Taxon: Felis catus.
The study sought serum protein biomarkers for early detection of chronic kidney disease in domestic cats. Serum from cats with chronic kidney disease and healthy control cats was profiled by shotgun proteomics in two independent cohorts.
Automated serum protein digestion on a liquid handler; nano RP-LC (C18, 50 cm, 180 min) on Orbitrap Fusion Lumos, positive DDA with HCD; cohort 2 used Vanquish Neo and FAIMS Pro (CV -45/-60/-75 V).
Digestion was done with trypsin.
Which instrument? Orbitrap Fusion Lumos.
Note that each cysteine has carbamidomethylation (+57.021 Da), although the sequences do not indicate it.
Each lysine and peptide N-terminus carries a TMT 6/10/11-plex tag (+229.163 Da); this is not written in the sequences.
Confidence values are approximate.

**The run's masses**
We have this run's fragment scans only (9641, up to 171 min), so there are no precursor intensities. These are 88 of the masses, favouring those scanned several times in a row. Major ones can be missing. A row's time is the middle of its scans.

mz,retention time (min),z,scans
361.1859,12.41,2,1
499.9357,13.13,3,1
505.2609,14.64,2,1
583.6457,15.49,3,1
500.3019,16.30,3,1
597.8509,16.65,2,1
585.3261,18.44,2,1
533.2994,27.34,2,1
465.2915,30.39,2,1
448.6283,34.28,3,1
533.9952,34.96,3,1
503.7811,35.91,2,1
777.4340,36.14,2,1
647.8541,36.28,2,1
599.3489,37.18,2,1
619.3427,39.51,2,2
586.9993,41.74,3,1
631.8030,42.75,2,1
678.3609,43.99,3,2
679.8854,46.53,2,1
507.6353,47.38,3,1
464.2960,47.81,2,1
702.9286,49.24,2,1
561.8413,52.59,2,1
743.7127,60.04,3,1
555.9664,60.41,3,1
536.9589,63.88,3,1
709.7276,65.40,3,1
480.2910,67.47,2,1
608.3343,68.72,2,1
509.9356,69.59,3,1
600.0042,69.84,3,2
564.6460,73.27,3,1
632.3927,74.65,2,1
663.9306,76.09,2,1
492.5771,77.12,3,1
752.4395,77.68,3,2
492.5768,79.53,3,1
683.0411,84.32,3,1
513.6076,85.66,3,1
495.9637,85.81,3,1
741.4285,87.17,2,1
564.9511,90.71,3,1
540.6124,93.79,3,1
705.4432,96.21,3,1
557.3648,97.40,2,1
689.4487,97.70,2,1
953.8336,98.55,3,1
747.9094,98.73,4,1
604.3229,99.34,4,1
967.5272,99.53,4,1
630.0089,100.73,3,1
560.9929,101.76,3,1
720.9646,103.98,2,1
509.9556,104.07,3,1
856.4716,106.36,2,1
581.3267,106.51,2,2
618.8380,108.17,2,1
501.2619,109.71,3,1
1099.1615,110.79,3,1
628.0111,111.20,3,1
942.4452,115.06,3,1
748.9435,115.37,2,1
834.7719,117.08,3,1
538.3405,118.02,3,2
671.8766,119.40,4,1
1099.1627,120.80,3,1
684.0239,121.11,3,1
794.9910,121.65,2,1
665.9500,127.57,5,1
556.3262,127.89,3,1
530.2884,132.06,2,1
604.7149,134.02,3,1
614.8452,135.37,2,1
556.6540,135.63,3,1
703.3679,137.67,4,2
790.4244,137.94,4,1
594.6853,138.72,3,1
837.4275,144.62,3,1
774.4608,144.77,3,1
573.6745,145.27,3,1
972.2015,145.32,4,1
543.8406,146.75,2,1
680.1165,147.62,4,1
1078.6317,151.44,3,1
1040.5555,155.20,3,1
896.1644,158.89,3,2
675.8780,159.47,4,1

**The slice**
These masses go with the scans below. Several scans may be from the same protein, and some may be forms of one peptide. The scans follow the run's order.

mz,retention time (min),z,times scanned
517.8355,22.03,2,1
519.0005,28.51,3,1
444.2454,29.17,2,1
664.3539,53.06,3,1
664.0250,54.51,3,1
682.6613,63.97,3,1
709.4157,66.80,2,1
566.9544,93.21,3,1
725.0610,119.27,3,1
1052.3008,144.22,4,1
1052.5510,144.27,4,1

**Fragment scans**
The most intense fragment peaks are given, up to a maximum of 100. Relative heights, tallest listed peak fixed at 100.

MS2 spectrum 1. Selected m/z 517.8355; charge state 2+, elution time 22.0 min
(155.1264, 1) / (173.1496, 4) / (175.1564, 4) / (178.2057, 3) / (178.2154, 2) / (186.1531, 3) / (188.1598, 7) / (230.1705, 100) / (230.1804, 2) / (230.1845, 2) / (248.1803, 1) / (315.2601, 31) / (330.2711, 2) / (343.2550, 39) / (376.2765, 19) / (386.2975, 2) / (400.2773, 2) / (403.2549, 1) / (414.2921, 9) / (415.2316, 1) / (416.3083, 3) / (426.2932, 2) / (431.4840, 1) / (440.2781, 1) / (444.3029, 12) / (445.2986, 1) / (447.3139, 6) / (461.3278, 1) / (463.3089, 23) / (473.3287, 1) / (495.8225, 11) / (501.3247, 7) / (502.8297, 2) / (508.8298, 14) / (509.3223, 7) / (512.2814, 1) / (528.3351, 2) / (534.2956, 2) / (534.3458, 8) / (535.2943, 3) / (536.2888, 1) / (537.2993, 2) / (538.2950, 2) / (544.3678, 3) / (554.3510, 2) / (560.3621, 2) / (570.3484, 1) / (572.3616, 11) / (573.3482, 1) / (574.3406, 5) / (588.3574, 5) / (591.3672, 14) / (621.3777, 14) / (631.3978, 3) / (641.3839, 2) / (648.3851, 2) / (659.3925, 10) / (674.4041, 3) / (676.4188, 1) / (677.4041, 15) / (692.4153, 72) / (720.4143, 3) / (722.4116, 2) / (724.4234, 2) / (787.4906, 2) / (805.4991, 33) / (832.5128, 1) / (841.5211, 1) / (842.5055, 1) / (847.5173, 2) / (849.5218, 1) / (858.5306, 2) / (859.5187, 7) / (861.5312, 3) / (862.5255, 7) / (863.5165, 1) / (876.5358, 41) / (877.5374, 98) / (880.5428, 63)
Peaks accounted for: nothing assigned
First choice: unassigned

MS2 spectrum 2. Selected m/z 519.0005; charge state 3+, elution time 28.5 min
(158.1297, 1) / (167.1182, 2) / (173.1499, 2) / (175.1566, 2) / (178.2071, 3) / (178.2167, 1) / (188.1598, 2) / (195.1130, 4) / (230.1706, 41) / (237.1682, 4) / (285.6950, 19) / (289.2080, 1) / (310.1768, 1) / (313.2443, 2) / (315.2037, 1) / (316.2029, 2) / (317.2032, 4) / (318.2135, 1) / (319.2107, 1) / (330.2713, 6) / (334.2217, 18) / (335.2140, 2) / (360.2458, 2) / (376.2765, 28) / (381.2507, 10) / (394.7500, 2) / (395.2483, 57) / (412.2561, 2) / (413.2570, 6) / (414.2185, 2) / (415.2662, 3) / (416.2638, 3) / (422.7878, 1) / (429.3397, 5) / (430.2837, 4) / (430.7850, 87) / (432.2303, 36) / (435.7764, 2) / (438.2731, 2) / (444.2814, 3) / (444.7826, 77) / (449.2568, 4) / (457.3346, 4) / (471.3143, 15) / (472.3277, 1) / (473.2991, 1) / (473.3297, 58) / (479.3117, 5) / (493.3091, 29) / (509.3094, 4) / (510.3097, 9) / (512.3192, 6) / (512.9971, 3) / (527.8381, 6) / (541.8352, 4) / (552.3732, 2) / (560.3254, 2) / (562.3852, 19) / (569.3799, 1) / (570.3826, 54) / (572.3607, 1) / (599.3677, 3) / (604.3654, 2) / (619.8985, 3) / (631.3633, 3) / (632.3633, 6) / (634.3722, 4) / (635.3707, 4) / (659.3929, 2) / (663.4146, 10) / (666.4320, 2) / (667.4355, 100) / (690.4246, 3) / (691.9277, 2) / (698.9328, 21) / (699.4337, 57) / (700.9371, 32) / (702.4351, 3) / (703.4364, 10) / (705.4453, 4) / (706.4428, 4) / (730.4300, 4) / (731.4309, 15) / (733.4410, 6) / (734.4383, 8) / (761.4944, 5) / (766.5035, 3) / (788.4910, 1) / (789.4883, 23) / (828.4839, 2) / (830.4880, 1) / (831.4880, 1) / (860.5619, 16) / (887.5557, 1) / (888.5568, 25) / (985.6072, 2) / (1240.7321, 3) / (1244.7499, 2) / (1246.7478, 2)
Peaks accounted for: 376.28 = y1+, 473.33 = y2+, 237.17 = y2++, 570.38 = y3+, 285.70 = y3++, 667.44 = y4+, 334.22 = y4++, 766.50 = y5+, 562.39 = y6++, 619.90 = y7++, 317.20 = b1+, 432.23 = b2+, 789.49 = b3+, 395.25 = b3++, 888.56 = b4+, 444.78 = b4++, 985.61 = b5+, 493.31 = b5++, 541.84 = b6++, 552.37 = y3-H2O+, 414.22 = b2-H2O+, 435.78 = b4-H2O++, 289.21 = a1+, 761.49 = a3+, 860.56 = a4+, 513.00 = precursor-H2O+++, 167.12 = internal-PP-CO, 195.11 = internal-PP, 429.34 = internal-KV-CO, 457.33 = internal-KV, 572.36 = internal-DKV, 230.17 = cleaved tag
First choice: SDKVPPPK (firm, 99%)

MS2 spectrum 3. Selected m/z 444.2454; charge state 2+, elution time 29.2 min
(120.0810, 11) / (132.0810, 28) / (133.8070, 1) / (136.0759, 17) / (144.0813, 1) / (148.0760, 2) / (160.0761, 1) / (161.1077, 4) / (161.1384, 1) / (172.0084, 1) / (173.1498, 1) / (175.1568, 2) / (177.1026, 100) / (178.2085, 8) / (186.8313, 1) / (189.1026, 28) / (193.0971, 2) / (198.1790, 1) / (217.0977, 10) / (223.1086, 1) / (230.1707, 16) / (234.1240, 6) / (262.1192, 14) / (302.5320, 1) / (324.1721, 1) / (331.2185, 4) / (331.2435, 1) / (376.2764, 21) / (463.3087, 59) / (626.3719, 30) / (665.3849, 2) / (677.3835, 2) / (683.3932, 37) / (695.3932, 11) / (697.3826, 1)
Peaks accounted for: nothing assigned
First choice: no reliable match

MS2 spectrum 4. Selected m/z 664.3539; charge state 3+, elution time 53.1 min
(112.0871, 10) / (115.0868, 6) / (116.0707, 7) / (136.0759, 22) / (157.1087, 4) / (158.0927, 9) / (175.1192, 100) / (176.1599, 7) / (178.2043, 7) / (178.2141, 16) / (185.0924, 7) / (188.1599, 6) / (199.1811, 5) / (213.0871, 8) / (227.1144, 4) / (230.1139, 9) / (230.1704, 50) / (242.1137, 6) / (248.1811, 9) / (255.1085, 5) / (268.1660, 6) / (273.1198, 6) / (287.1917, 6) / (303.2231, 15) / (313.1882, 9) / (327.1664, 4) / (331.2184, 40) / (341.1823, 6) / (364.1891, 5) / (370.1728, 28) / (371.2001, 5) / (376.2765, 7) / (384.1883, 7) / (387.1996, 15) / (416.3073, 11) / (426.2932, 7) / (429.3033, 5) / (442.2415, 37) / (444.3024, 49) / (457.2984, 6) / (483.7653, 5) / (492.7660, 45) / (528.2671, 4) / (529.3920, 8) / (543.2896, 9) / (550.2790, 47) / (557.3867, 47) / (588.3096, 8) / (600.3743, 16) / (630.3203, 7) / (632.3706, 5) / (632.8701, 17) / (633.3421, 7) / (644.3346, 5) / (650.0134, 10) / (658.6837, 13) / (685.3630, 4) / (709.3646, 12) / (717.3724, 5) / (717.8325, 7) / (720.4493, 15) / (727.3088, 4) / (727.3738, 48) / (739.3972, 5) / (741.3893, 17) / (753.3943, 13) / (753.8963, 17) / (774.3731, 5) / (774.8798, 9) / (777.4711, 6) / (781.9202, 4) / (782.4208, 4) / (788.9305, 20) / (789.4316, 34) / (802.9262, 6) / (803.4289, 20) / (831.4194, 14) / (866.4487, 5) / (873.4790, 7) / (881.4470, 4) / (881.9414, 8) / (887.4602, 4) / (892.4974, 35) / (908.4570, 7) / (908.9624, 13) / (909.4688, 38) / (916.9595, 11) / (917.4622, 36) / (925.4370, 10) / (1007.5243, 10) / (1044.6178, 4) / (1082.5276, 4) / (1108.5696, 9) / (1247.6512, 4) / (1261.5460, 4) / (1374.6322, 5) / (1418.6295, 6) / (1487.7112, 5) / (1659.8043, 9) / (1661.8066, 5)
Peaks accounted for: 175.12 = y1+, 644.33 = y6+, 741.39 = y7+, 371.20 = y7++, 492.77 = y9++, 550.28 = y10++, 717.83 = y13++, 774.37 = y14++, 331.22 = b1+, 444.30 = b2+, 557.39 = b3+, 720.45 = b4+, 777.47 = b5+, 892.50 = b6+, 1007.52 = b7+, 908.96 = b15++, 157.11 = y1-H2O+, 158.09 = y1-NH3+, 384.19 = y3-NH3+, 1082.53 = y10-NH3+, 426.29 = b2-H2O+, 709.36 = b11-NH3++, 303.22 = a1+, 416.31 = a2+, 529.39 = a3+, 185.09 = internal-PS, 242.11 = internal-PSG, 341.18 = internal-PSGV, 112.09 = R-NH3 immonium, 136.08 = Y immonium, 230.17 = cleaved tag
First choice: TIIYGDN[Deamidated]SRPSGVPER (firm, 99%)

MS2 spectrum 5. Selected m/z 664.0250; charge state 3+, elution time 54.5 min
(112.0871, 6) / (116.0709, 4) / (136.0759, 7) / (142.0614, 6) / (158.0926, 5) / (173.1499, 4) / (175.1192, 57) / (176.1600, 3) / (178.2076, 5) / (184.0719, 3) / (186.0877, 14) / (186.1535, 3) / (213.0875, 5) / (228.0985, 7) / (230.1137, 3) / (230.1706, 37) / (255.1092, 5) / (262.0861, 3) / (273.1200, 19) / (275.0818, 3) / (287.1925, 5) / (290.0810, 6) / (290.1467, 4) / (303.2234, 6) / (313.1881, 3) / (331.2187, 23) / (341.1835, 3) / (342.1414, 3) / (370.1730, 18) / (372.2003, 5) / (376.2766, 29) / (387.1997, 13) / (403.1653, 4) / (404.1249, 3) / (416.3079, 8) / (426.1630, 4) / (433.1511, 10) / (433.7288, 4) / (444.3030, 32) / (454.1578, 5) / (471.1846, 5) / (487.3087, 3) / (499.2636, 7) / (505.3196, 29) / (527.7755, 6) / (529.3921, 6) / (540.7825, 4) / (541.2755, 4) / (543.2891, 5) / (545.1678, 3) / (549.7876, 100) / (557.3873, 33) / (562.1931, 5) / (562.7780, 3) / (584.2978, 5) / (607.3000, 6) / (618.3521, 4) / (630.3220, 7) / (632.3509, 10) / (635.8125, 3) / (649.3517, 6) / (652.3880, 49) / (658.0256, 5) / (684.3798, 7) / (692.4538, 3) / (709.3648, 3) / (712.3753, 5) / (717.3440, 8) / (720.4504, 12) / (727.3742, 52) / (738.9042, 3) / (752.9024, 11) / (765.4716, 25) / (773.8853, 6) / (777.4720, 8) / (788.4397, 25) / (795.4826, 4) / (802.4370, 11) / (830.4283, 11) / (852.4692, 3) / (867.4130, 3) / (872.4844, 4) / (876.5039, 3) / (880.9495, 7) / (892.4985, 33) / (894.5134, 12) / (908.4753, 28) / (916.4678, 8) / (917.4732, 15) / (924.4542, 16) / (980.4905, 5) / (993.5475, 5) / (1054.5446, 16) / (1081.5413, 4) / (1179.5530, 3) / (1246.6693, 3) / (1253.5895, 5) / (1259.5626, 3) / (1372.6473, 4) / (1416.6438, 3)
Compared with scan 4, the neutral mass is about 0.99 Da lighter. The peaks in common include scan 4's b1+, b2+, b3+, b4+, b5+, b6+ and y1+. Shifted by that mass, divided by the ion's charge: that scan's b15++ to 908.48, y10++ to 549.79, y13++ to 717.34, y14++ to 773.89.
Peaks accounted for: 175.12 = y1+, 549.79 = y10++, 607.30 = y11++, 635.81 = y12++, 717.34 = y13++, 773.89 = y14++, 830.43 = y15++, 331.22 = b1+, 444.30 = b2+, 557.39 = b3+, 720.45 = b4+, 777.47 = b5+, 892.50 = b6+, 908.48 = b15++, 158.09 = y1-NH3+, 1081.54 = y10-NH3+, 540.78 = y10-H2O++, 541.28 = y10-NH3++, 1253.59 = y12-NH3+, 1416.64 = y13-NH3+, 303.22 = a1+, 416.31 = a2+, 529.39 = a3+, 692.45 = a4+, 658.03 = precursor-H2O+++, 341.18 = internal-PSGV, 112.09 = R-NH3 immonium, 136.08 = Y immonium, 230.17 = cleaved tag
First choice: TIIYGDNSRPSGVPER (good, 85%) / none of these (speculative, 15%)

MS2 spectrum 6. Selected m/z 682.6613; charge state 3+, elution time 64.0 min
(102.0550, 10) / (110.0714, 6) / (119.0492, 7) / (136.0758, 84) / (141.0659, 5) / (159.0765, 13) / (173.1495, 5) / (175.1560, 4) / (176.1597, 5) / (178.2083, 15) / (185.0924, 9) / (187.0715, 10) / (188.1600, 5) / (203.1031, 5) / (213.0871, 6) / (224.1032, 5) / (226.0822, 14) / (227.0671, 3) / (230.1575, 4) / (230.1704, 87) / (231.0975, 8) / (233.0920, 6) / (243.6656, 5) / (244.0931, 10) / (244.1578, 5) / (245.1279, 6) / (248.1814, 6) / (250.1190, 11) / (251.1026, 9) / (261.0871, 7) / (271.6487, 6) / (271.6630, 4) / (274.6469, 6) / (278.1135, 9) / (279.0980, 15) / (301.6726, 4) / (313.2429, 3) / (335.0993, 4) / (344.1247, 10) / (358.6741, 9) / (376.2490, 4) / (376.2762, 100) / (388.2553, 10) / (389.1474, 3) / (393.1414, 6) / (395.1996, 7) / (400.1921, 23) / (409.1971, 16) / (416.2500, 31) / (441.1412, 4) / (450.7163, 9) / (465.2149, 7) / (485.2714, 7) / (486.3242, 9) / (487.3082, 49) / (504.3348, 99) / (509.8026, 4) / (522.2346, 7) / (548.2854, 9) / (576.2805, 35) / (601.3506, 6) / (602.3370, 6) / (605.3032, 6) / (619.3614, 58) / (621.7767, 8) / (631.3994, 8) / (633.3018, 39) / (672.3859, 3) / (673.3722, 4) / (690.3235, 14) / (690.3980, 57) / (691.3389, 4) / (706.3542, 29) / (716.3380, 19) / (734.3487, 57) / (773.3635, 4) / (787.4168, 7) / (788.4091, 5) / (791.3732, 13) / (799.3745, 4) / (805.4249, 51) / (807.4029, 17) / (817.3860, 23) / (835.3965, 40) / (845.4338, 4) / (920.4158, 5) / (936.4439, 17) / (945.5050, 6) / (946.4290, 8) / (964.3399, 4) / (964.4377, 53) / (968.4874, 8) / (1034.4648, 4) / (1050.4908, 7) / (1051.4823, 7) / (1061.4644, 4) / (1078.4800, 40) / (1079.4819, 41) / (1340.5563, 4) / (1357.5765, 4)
Peaks accounted for: 376.28 = y1+, 504.33 = y2+, 619.36 = y3+, 690.40 = y4+, 805.42 = y5+, 968.49 = y6+, 416.25 = b1+, 576.28 = b2+, 633.30 = b3+, 734.35 = b4+, 835.40 = b5+, 964.44 = b6+, 1078.48 = b7+, 486.32 = y2-H2O+, 487.31 = y2-NH3+, 244.16 = y2-NH3++, 601.35 = y3-H2O+, 602.34 = y3-NH3+, 301.67 = y3-NH3++, 672.39 = y4-H2O+, 673.37 = y4-NH3+, 787.42 = y5-H2O+, 716.34 = b4-H2O+, 817.39 = b5-H2O+, 946.43 = b6-H2O+, 1061.46 = b7-NH3+, 388.26 = a1+, 548.29 = a2+, 605.30 = a3+, 706.35 = a4+, 807.40 = a5+, 936.44 = a6+, 1050.49 = a7+, 141.07 = internal-GT-H2O, 159.08 = internal-GT, 185.09 = internal-TT-H2O, 187.07 = internal-DA, 203.10 = internal-TT, 213.09 = internal-TE-H2O, 226.08 = internal-EN-H2O, 231.10 = internal-TE, 244.09 = internal-EN, 250.12 = internal-NY-CO, 251.10 = internal-YD-CO, 278.11 = internal-NY, 279.10 = internal-YD, 393.14 = internal-NYD, 102.06 = E immonium, 136.08 = Y immonium, 230.17 = cleaved tag, 1079.48 = b7+ isotope
First choice: WCGTTENYDADQK (firm, 99%)

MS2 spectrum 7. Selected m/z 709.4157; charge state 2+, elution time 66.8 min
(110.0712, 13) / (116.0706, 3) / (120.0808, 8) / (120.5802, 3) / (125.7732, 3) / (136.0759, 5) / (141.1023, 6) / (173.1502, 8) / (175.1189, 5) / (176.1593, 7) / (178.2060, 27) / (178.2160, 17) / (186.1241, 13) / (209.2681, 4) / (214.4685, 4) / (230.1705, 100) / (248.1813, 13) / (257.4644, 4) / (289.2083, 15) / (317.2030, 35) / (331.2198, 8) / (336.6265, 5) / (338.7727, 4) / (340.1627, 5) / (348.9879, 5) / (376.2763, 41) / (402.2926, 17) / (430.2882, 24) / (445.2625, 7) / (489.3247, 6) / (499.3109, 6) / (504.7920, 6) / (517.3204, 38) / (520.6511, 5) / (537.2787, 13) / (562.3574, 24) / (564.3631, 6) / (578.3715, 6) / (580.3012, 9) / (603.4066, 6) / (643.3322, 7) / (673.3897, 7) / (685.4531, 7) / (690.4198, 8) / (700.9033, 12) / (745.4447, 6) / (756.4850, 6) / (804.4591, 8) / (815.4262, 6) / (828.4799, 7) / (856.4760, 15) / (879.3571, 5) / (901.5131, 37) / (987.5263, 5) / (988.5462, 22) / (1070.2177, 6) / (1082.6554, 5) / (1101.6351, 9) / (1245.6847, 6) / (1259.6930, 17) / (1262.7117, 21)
Peaks accounted for: 376.28 = y1+, 562.36 = y2+, 690.42 = y3+, 804.46 = y4+, 901.51 = y5+, 988.55 = y6+, 1101.64 = y7+, 317.20 = b1+, 430.29 = b2+, 517.32 = b3+, 856.48 = b6+, 673.39 = y3-NH3+, 499.31 = b3-H2O+, 289.21 = a1+, 402.29 = a2+, 489.32 = a3+, 828.48 = a6+, 700.90 = precursor-NH3++, 340.16 = internal-PNQ, 230.17 = cleaved tag
First choice: SLSPNQWK (firm, 99%)

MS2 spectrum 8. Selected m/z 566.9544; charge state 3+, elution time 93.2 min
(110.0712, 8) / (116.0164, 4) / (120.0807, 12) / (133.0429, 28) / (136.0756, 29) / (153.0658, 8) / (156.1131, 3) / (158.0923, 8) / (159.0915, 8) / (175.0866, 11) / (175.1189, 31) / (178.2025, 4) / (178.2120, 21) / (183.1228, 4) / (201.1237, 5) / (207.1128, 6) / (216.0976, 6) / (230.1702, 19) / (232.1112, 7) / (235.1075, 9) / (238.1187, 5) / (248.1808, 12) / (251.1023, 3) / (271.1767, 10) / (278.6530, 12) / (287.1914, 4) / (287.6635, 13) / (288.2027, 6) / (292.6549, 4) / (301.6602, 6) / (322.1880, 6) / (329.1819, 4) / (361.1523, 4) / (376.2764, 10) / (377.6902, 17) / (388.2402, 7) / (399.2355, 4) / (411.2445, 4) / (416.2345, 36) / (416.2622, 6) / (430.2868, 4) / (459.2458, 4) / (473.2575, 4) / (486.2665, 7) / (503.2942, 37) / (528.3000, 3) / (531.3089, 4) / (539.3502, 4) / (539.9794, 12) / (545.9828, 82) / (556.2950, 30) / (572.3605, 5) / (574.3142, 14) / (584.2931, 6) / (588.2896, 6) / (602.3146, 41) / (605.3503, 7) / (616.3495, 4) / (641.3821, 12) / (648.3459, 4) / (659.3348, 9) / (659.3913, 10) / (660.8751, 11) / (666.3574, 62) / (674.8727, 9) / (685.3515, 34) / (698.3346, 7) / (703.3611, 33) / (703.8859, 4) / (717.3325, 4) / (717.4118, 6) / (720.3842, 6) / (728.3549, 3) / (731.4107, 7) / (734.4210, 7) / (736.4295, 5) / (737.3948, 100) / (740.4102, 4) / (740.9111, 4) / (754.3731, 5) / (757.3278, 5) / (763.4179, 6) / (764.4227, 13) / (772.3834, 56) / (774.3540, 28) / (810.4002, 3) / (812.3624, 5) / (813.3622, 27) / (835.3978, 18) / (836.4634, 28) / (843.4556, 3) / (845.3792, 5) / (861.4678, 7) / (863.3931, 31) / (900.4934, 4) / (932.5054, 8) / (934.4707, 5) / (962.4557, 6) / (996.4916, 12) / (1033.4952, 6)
Peaks accounted for: 175.12 = y1+, 288.20 = y2+, 416.26 = y3+, 503.29 = y4+, 666.36 = y5+, 737.39 = y6+, 836.46 = y7+, 996.49 = y8+, 287.19 = b1+, 416.23 = b2+, 602.31 = b3+, 703.36 = b4+, 863.39 = b5+, 962.46 = b6+, 1033.50 = b7+, 158.09 = y1-NH3+, 271.18 = y2-NH3+, 399.24 = y3-NH3+, 486.27 = y4-NH3+, 648.35 = y5-H2O+, 685.35 = b4-H2O+, 845.38 = b5-H2O+, 388.24 = a2+, 574.31 = a3+, 835.40 = a5+, 934.47 = a6+, 207.11 = internal-AY-CO, 216.10 = internal-SQ, 235.11 = internal-AY, 251.10 = internal-YS, 329.18 = internal-SQL, 361.15 = internal-TCV, 133.04 = C(cam) immonium, 136.08 = Y immonium, 159.09 = W immonium, 230.17 = cleaved tag
First choice: GEWTCVAYSQLR (firm, 99%)

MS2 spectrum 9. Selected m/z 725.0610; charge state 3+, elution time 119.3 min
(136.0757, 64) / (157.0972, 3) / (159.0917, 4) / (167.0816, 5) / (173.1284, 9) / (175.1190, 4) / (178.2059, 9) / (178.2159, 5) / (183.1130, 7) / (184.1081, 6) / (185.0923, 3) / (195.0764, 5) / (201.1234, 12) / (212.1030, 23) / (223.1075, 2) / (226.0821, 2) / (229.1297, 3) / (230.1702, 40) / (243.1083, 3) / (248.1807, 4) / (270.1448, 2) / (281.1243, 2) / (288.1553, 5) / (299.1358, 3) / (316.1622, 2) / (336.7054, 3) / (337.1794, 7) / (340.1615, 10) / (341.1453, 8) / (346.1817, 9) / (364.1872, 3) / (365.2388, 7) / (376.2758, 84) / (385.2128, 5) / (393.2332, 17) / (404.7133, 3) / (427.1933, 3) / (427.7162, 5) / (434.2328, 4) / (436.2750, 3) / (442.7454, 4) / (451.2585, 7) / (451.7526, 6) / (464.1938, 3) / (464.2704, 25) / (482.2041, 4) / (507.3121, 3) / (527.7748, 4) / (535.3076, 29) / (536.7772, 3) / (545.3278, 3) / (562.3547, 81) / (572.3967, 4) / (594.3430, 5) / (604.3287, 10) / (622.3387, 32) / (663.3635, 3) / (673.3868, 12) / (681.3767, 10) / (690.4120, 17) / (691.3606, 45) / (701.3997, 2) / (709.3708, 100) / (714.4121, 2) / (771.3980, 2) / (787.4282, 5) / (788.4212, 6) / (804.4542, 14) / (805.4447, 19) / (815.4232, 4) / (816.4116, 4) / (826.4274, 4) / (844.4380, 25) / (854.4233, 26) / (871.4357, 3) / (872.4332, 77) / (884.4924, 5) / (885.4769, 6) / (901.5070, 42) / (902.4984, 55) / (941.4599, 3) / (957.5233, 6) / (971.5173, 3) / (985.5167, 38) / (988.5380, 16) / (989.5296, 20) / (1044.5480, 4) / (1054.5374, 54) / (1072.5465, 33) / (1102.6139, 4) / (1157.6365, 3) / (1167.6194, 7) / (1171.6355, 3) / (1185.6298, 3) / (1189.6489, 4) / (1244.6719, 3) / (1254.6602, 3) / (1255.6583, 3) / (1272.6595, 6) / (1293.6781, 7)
Relative to scan 7, this peptide measures about 755.34 Da heavier. The peaks in common include scan 7's y1+, y2+, y3+, y4+, y5+ and y6+. Shifted by that mass: scan 7's b1+ to 1072.55 (b8+ here), b2+ to 1185.63 (b9+ here), b3+ to 1272.66 (b10+ here).
Peaks accounted for: 376.28 = y1+, 562.35 = y2+, 690.41 = y3+, 804.45 = y4+, 901.51 = y5+, 451.26 = y5++, 988.54 = y6+, 393.23 = b1+, 464.27 = b2+, 535.31 = b3+, 622.34 = b4+, 709.37 = b5+, 872.43 = b6+, 985.52 = b7+, 1072.55 = b8+, 1185.63 = b9+, 1272.66 = b10+, 545.33 = y2-NH3+, 673.39 = y3-NH3+, 787.43 = y4-NH3+, 442.75 = y5-NH3++, 971.52 = y6-NH3+, 1171.64 = y8-NH3+, 604.33 = b4-H2O+, 691.36 = b5-H2O+, 854.42 = b6-H2O+, 1054.54 = b8-H2O+, 1167.62 = b9-H2O+, 1254.66 = b10-H2O+, 365.24 = a1+, 436.28 = a2+, 507.31 = a3+, 594.34 = a4+, 681.38 = a5+, 844.44 = a6+, 957.52 = a7+, 1044.55 = a8+, 1157.64 = a9+, 1244.67 = a10+, 157.10 = internal-SP-CO, 167.08 = internal-SP-H2O, 173.13 = internal-LS-CO, 183.11 = internal-LS-H2O, 184.11 = internal-PN-CO, 185.09 = internal-SP, 201.12 = internal-LS, 212.10 = internal-PN, 243.11 = internal-NQ, 270.14 = internal-SLS-H2O, 281.12 = internal-SPN-H2O, 288.16 = internal-SLS, 299.14 = internal-SPN, 340.16 = internal-PNQ, 364.19 = internal-SYL, 427.19 = internal-SPNQ, 136.08 = Y immonium, 159.09 = W immonium, 230.17 = cleaved tag, 1255.66 = b10-H2O+ isotope
First choice: YAASSYLSLSPNQWK (firm, 99%)

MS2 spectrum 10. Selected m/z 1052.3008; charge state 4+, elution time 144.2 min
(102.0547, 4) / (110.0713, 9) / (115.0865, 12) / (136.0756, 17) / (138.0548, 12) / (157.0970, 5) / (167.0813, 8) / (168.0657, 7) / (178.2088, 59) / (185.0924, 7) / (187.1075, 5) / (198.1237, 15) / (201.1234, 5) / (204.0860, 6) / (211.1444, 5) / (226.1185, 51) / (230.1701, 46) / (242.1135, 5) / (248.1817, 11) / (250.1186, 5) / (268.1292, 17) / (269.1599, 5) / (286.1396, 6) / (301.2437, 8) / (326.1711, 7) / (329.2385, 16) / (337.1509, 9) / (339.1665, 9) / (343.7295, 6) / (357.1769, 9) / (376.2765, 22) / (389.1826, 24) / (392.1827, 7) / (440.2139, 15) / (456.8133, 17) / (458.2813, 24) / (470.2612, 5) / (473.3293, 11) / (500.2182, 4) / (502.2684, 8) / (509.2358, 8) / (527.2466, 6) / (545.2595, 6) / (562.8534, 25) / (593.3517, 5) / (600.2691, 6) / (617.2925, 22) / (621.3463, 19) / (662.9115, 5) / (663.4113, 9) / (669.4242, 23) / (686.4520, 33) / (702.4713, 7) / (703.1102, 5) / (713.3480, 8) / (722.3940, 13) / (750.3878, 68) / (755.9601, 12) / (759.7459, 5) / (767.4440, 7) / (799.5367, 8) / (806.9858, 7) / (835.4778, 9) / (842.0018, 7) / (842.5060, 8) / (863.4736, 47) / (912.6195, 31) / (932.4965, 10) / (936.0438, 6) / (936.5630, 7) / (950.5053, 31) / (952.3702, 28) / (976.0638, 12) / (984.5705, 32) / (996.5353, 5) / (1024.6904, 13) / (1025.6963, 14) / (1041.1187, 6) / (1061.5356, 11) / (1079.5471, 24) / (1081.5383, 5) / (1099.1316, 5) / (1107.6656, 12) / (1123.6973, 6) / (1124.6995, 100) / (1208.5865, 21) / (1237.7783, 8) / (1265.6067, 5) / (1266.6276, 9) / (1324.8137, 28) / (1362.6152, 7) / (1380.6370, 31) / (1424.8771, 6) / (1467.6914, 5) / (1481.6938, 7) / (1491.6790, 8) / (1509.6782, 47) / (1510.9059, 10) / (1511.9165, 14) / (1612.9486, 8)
Peaks accounted for: 376.28 = y1+, 686.45 = y4+, 343.73 = y4++, 799.54 = y5+, 912.62 = y6+, 456.81 = y6++, 1124.70 = y8+, 562.85 = y8++, 1237.78 = y9+, 1324.81 = y10+, 662.91 = y10++, 1510.91 = y12+, 755.96 = y12++, 842.00 = y14++, 936.04 = y16++, 984.57 = y17++, 1041.12 = y18++, 329.24 = b1+, 458.28 = b2+, 621.35 = b3+, 750.39 = b4+, 863.47 = b5+, 950.51 = b6+, 1079.55 = b7+, 1208.59 = b8+, 1265.61 = b9+, 1380.64 = b10+, 1509.68 = b11+, 669.42 = y4-NH3+, 1107.67 = y8-NH3+, 976.06 = y17-NH3++, 932.50 = b6-H2O+, 1061.54 = b7-H2O+, 1362.62 = b10-H2O+, 1491.68 = b11-H2O+, 301.24 = a1+, 593.35 = a3+, 722.39 = a4+, 835.48 = a5+, 1481.69 = a11+, 157.10 = internal-PS-CO, 167.08 = internal-PS-H2O, 185.09 = internal-PS, 187.11 = internal-SV, 198.12 = internal-PQ-CO, 201.12 = internal-LS, 211.14 = internal-LP, 226.12 = internal-PQ, 268.13 = internal-PST-H2O, 286.14 = internal-PST, 326.17 = internal-DLP, 357.18 = internal-PSTA, 389.18 = internal-PQY, 392.18 = internal-YLD, 502.27 = internal-PQYL, 545.26 = internal-PSTATS, 617.29 = internal-PQYLD, 102.05 = E immonium, 136.08 = Y immonium, 230.17 = cleaved tag, 842.51 = y14++ isotope, 1511.92 = y12+ isotope
First choice: VEYELSEEGDEPQYLDLPSTATSVSIPDLLPGRK (firm, 99%)

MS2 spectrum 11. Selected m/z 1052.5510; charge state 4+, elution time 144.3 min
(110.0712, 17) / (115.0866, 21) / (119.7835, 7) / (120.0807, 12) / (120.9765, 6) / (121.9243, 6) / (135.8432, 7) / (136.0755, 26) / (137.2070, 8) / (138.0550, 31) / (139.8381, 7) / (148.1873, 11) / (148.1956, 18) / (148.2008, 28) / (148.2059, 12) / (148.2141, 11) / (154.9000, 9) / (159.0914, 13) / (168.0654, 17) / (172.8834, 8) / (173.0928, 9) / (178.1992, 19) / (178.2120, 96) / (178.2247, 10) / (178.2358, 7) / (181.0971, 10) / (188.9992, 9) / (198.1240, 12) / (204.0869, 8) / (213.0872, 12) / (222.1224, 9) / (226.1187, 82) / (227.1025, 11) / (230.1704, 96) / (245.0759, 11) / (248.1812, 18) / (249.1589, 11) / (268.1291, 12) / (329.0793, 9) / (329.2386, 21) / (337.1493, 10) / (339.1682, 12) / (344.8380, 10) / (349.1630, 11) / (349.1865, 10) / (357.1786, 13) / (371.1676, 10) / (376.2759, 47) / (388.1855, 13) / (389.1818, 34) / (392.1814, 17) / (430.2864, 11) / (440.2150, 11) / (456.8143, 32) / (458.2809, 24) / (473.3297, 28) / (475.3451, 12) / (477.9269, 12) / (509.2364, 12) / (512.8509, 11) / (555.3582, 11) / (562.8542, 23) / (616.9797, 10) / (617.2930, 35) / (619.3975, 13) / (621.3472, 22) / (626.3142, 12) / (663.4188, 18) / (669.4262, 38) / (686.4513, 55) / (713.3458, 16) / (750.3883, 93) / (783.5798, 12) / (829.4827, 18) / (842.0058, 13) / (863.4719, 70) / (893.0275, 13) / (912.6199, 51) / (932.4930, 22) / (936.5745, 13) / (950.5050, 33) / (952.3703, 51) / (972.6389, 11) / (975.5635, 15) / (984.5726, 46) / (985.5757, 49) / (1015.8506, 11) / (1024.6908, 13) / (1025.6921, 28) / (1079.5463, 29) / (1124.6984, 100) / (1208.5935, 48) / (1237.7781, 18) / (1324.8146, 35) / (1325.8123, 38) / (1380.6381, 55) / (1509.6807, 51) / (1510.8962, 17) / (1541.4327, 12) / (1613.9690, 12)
Peaks accounted for: 376.28 = y1+, 686.45 = y4+, 912.62 = y6+, 456.81 = y6++, 1124.70 = y8+, 562.85 = y8++, 1237.78 = y9+, 619.40 = y9++, 1324.81 = y10+, 842.01 = y14++, 984.57 = y17++, 329.24 = b1+, 458.28 = b2+, 621.35 = b3+, 750.39 = b4+, 863.47 = b5+, 950.51 = b6+, 1079.55 = b7+, 1208.59 = b8+, 1380.64 = b10+, 1509.68 = b11+, 669.43 = y4-NH3+, 975.56 = y17-H2O++, 932.49 = b6-H2O+, 430.29 = a2+, 173.09 = internal-TA, 198.12 = internal-PQ-CO, 213.09 = internal-PD, 226.12 = internal-PQ, 227.10 = internal-EP, 245.08 = internal-DE, 357.18 = internal-PSTA, 389.18 = internal-PQY, 392.18 = internal-YLD, 617.29 = internal-PQYLD, 136.08 = Y immonium, 230.17 = cleaved tag, 1325.81 = y10+ isotope
First choice: VEYELSEEGDEPQYLDLPSTATSVSIPDLLPGRK picked at isotope +1 (firm, 98%)

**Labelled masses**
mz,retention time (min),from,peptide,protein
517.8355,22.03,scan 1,no label,-
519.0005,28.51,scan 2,SDKVPPPK,FN1
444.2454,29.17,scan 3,no label,-
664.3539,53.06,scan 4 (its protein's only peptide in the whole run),TIIYGDN[Deamidated]SRPSGVPER,Ig-like domain-containing protein (A0ABI7ZXF1) (rests on one peptide)
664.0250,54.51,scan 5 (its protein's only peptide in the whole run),TIIYGDNSRPSGVPER,Ig-like domain-containing protein (A0ABI7ZXF1) (rests on one peptide)
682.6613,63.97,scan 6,WCGTTENYDADQK,FN1
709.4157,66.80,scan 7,SLSPNQWK,Ig-like domain-containing protein (A0ABI7XQU7)
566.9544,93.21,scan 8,GEWTCVAYSQLR,FN1
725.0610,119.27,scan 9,YAASSYLSLSPNQWK,Ig-like domain-containing protein (A0ABI7XQU7)
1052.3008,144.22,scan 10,VEYELSEEGDEPQYLDLPSTATSVSIPDLLPGRK,FN1
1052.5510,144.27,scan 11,VEYELSEEGDEPQYLDLPSTATSVSIPDLLPGRK picked at isotope +1,FN1

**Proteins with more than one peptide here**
- Scans 2, 6, 8, 10 and 11: 4 peptides of Fibronectin (FN1, A0ABI7ZS30). These scans cover residues 445-457, 504-515, 752-785 and 904-911 of its 2385 residues.
- Scans 7 and 9: 2 peptides of Ig-like domain-containing protein (A0ABI7XQU7). These scans cover residues 66-80 of its 106 residues.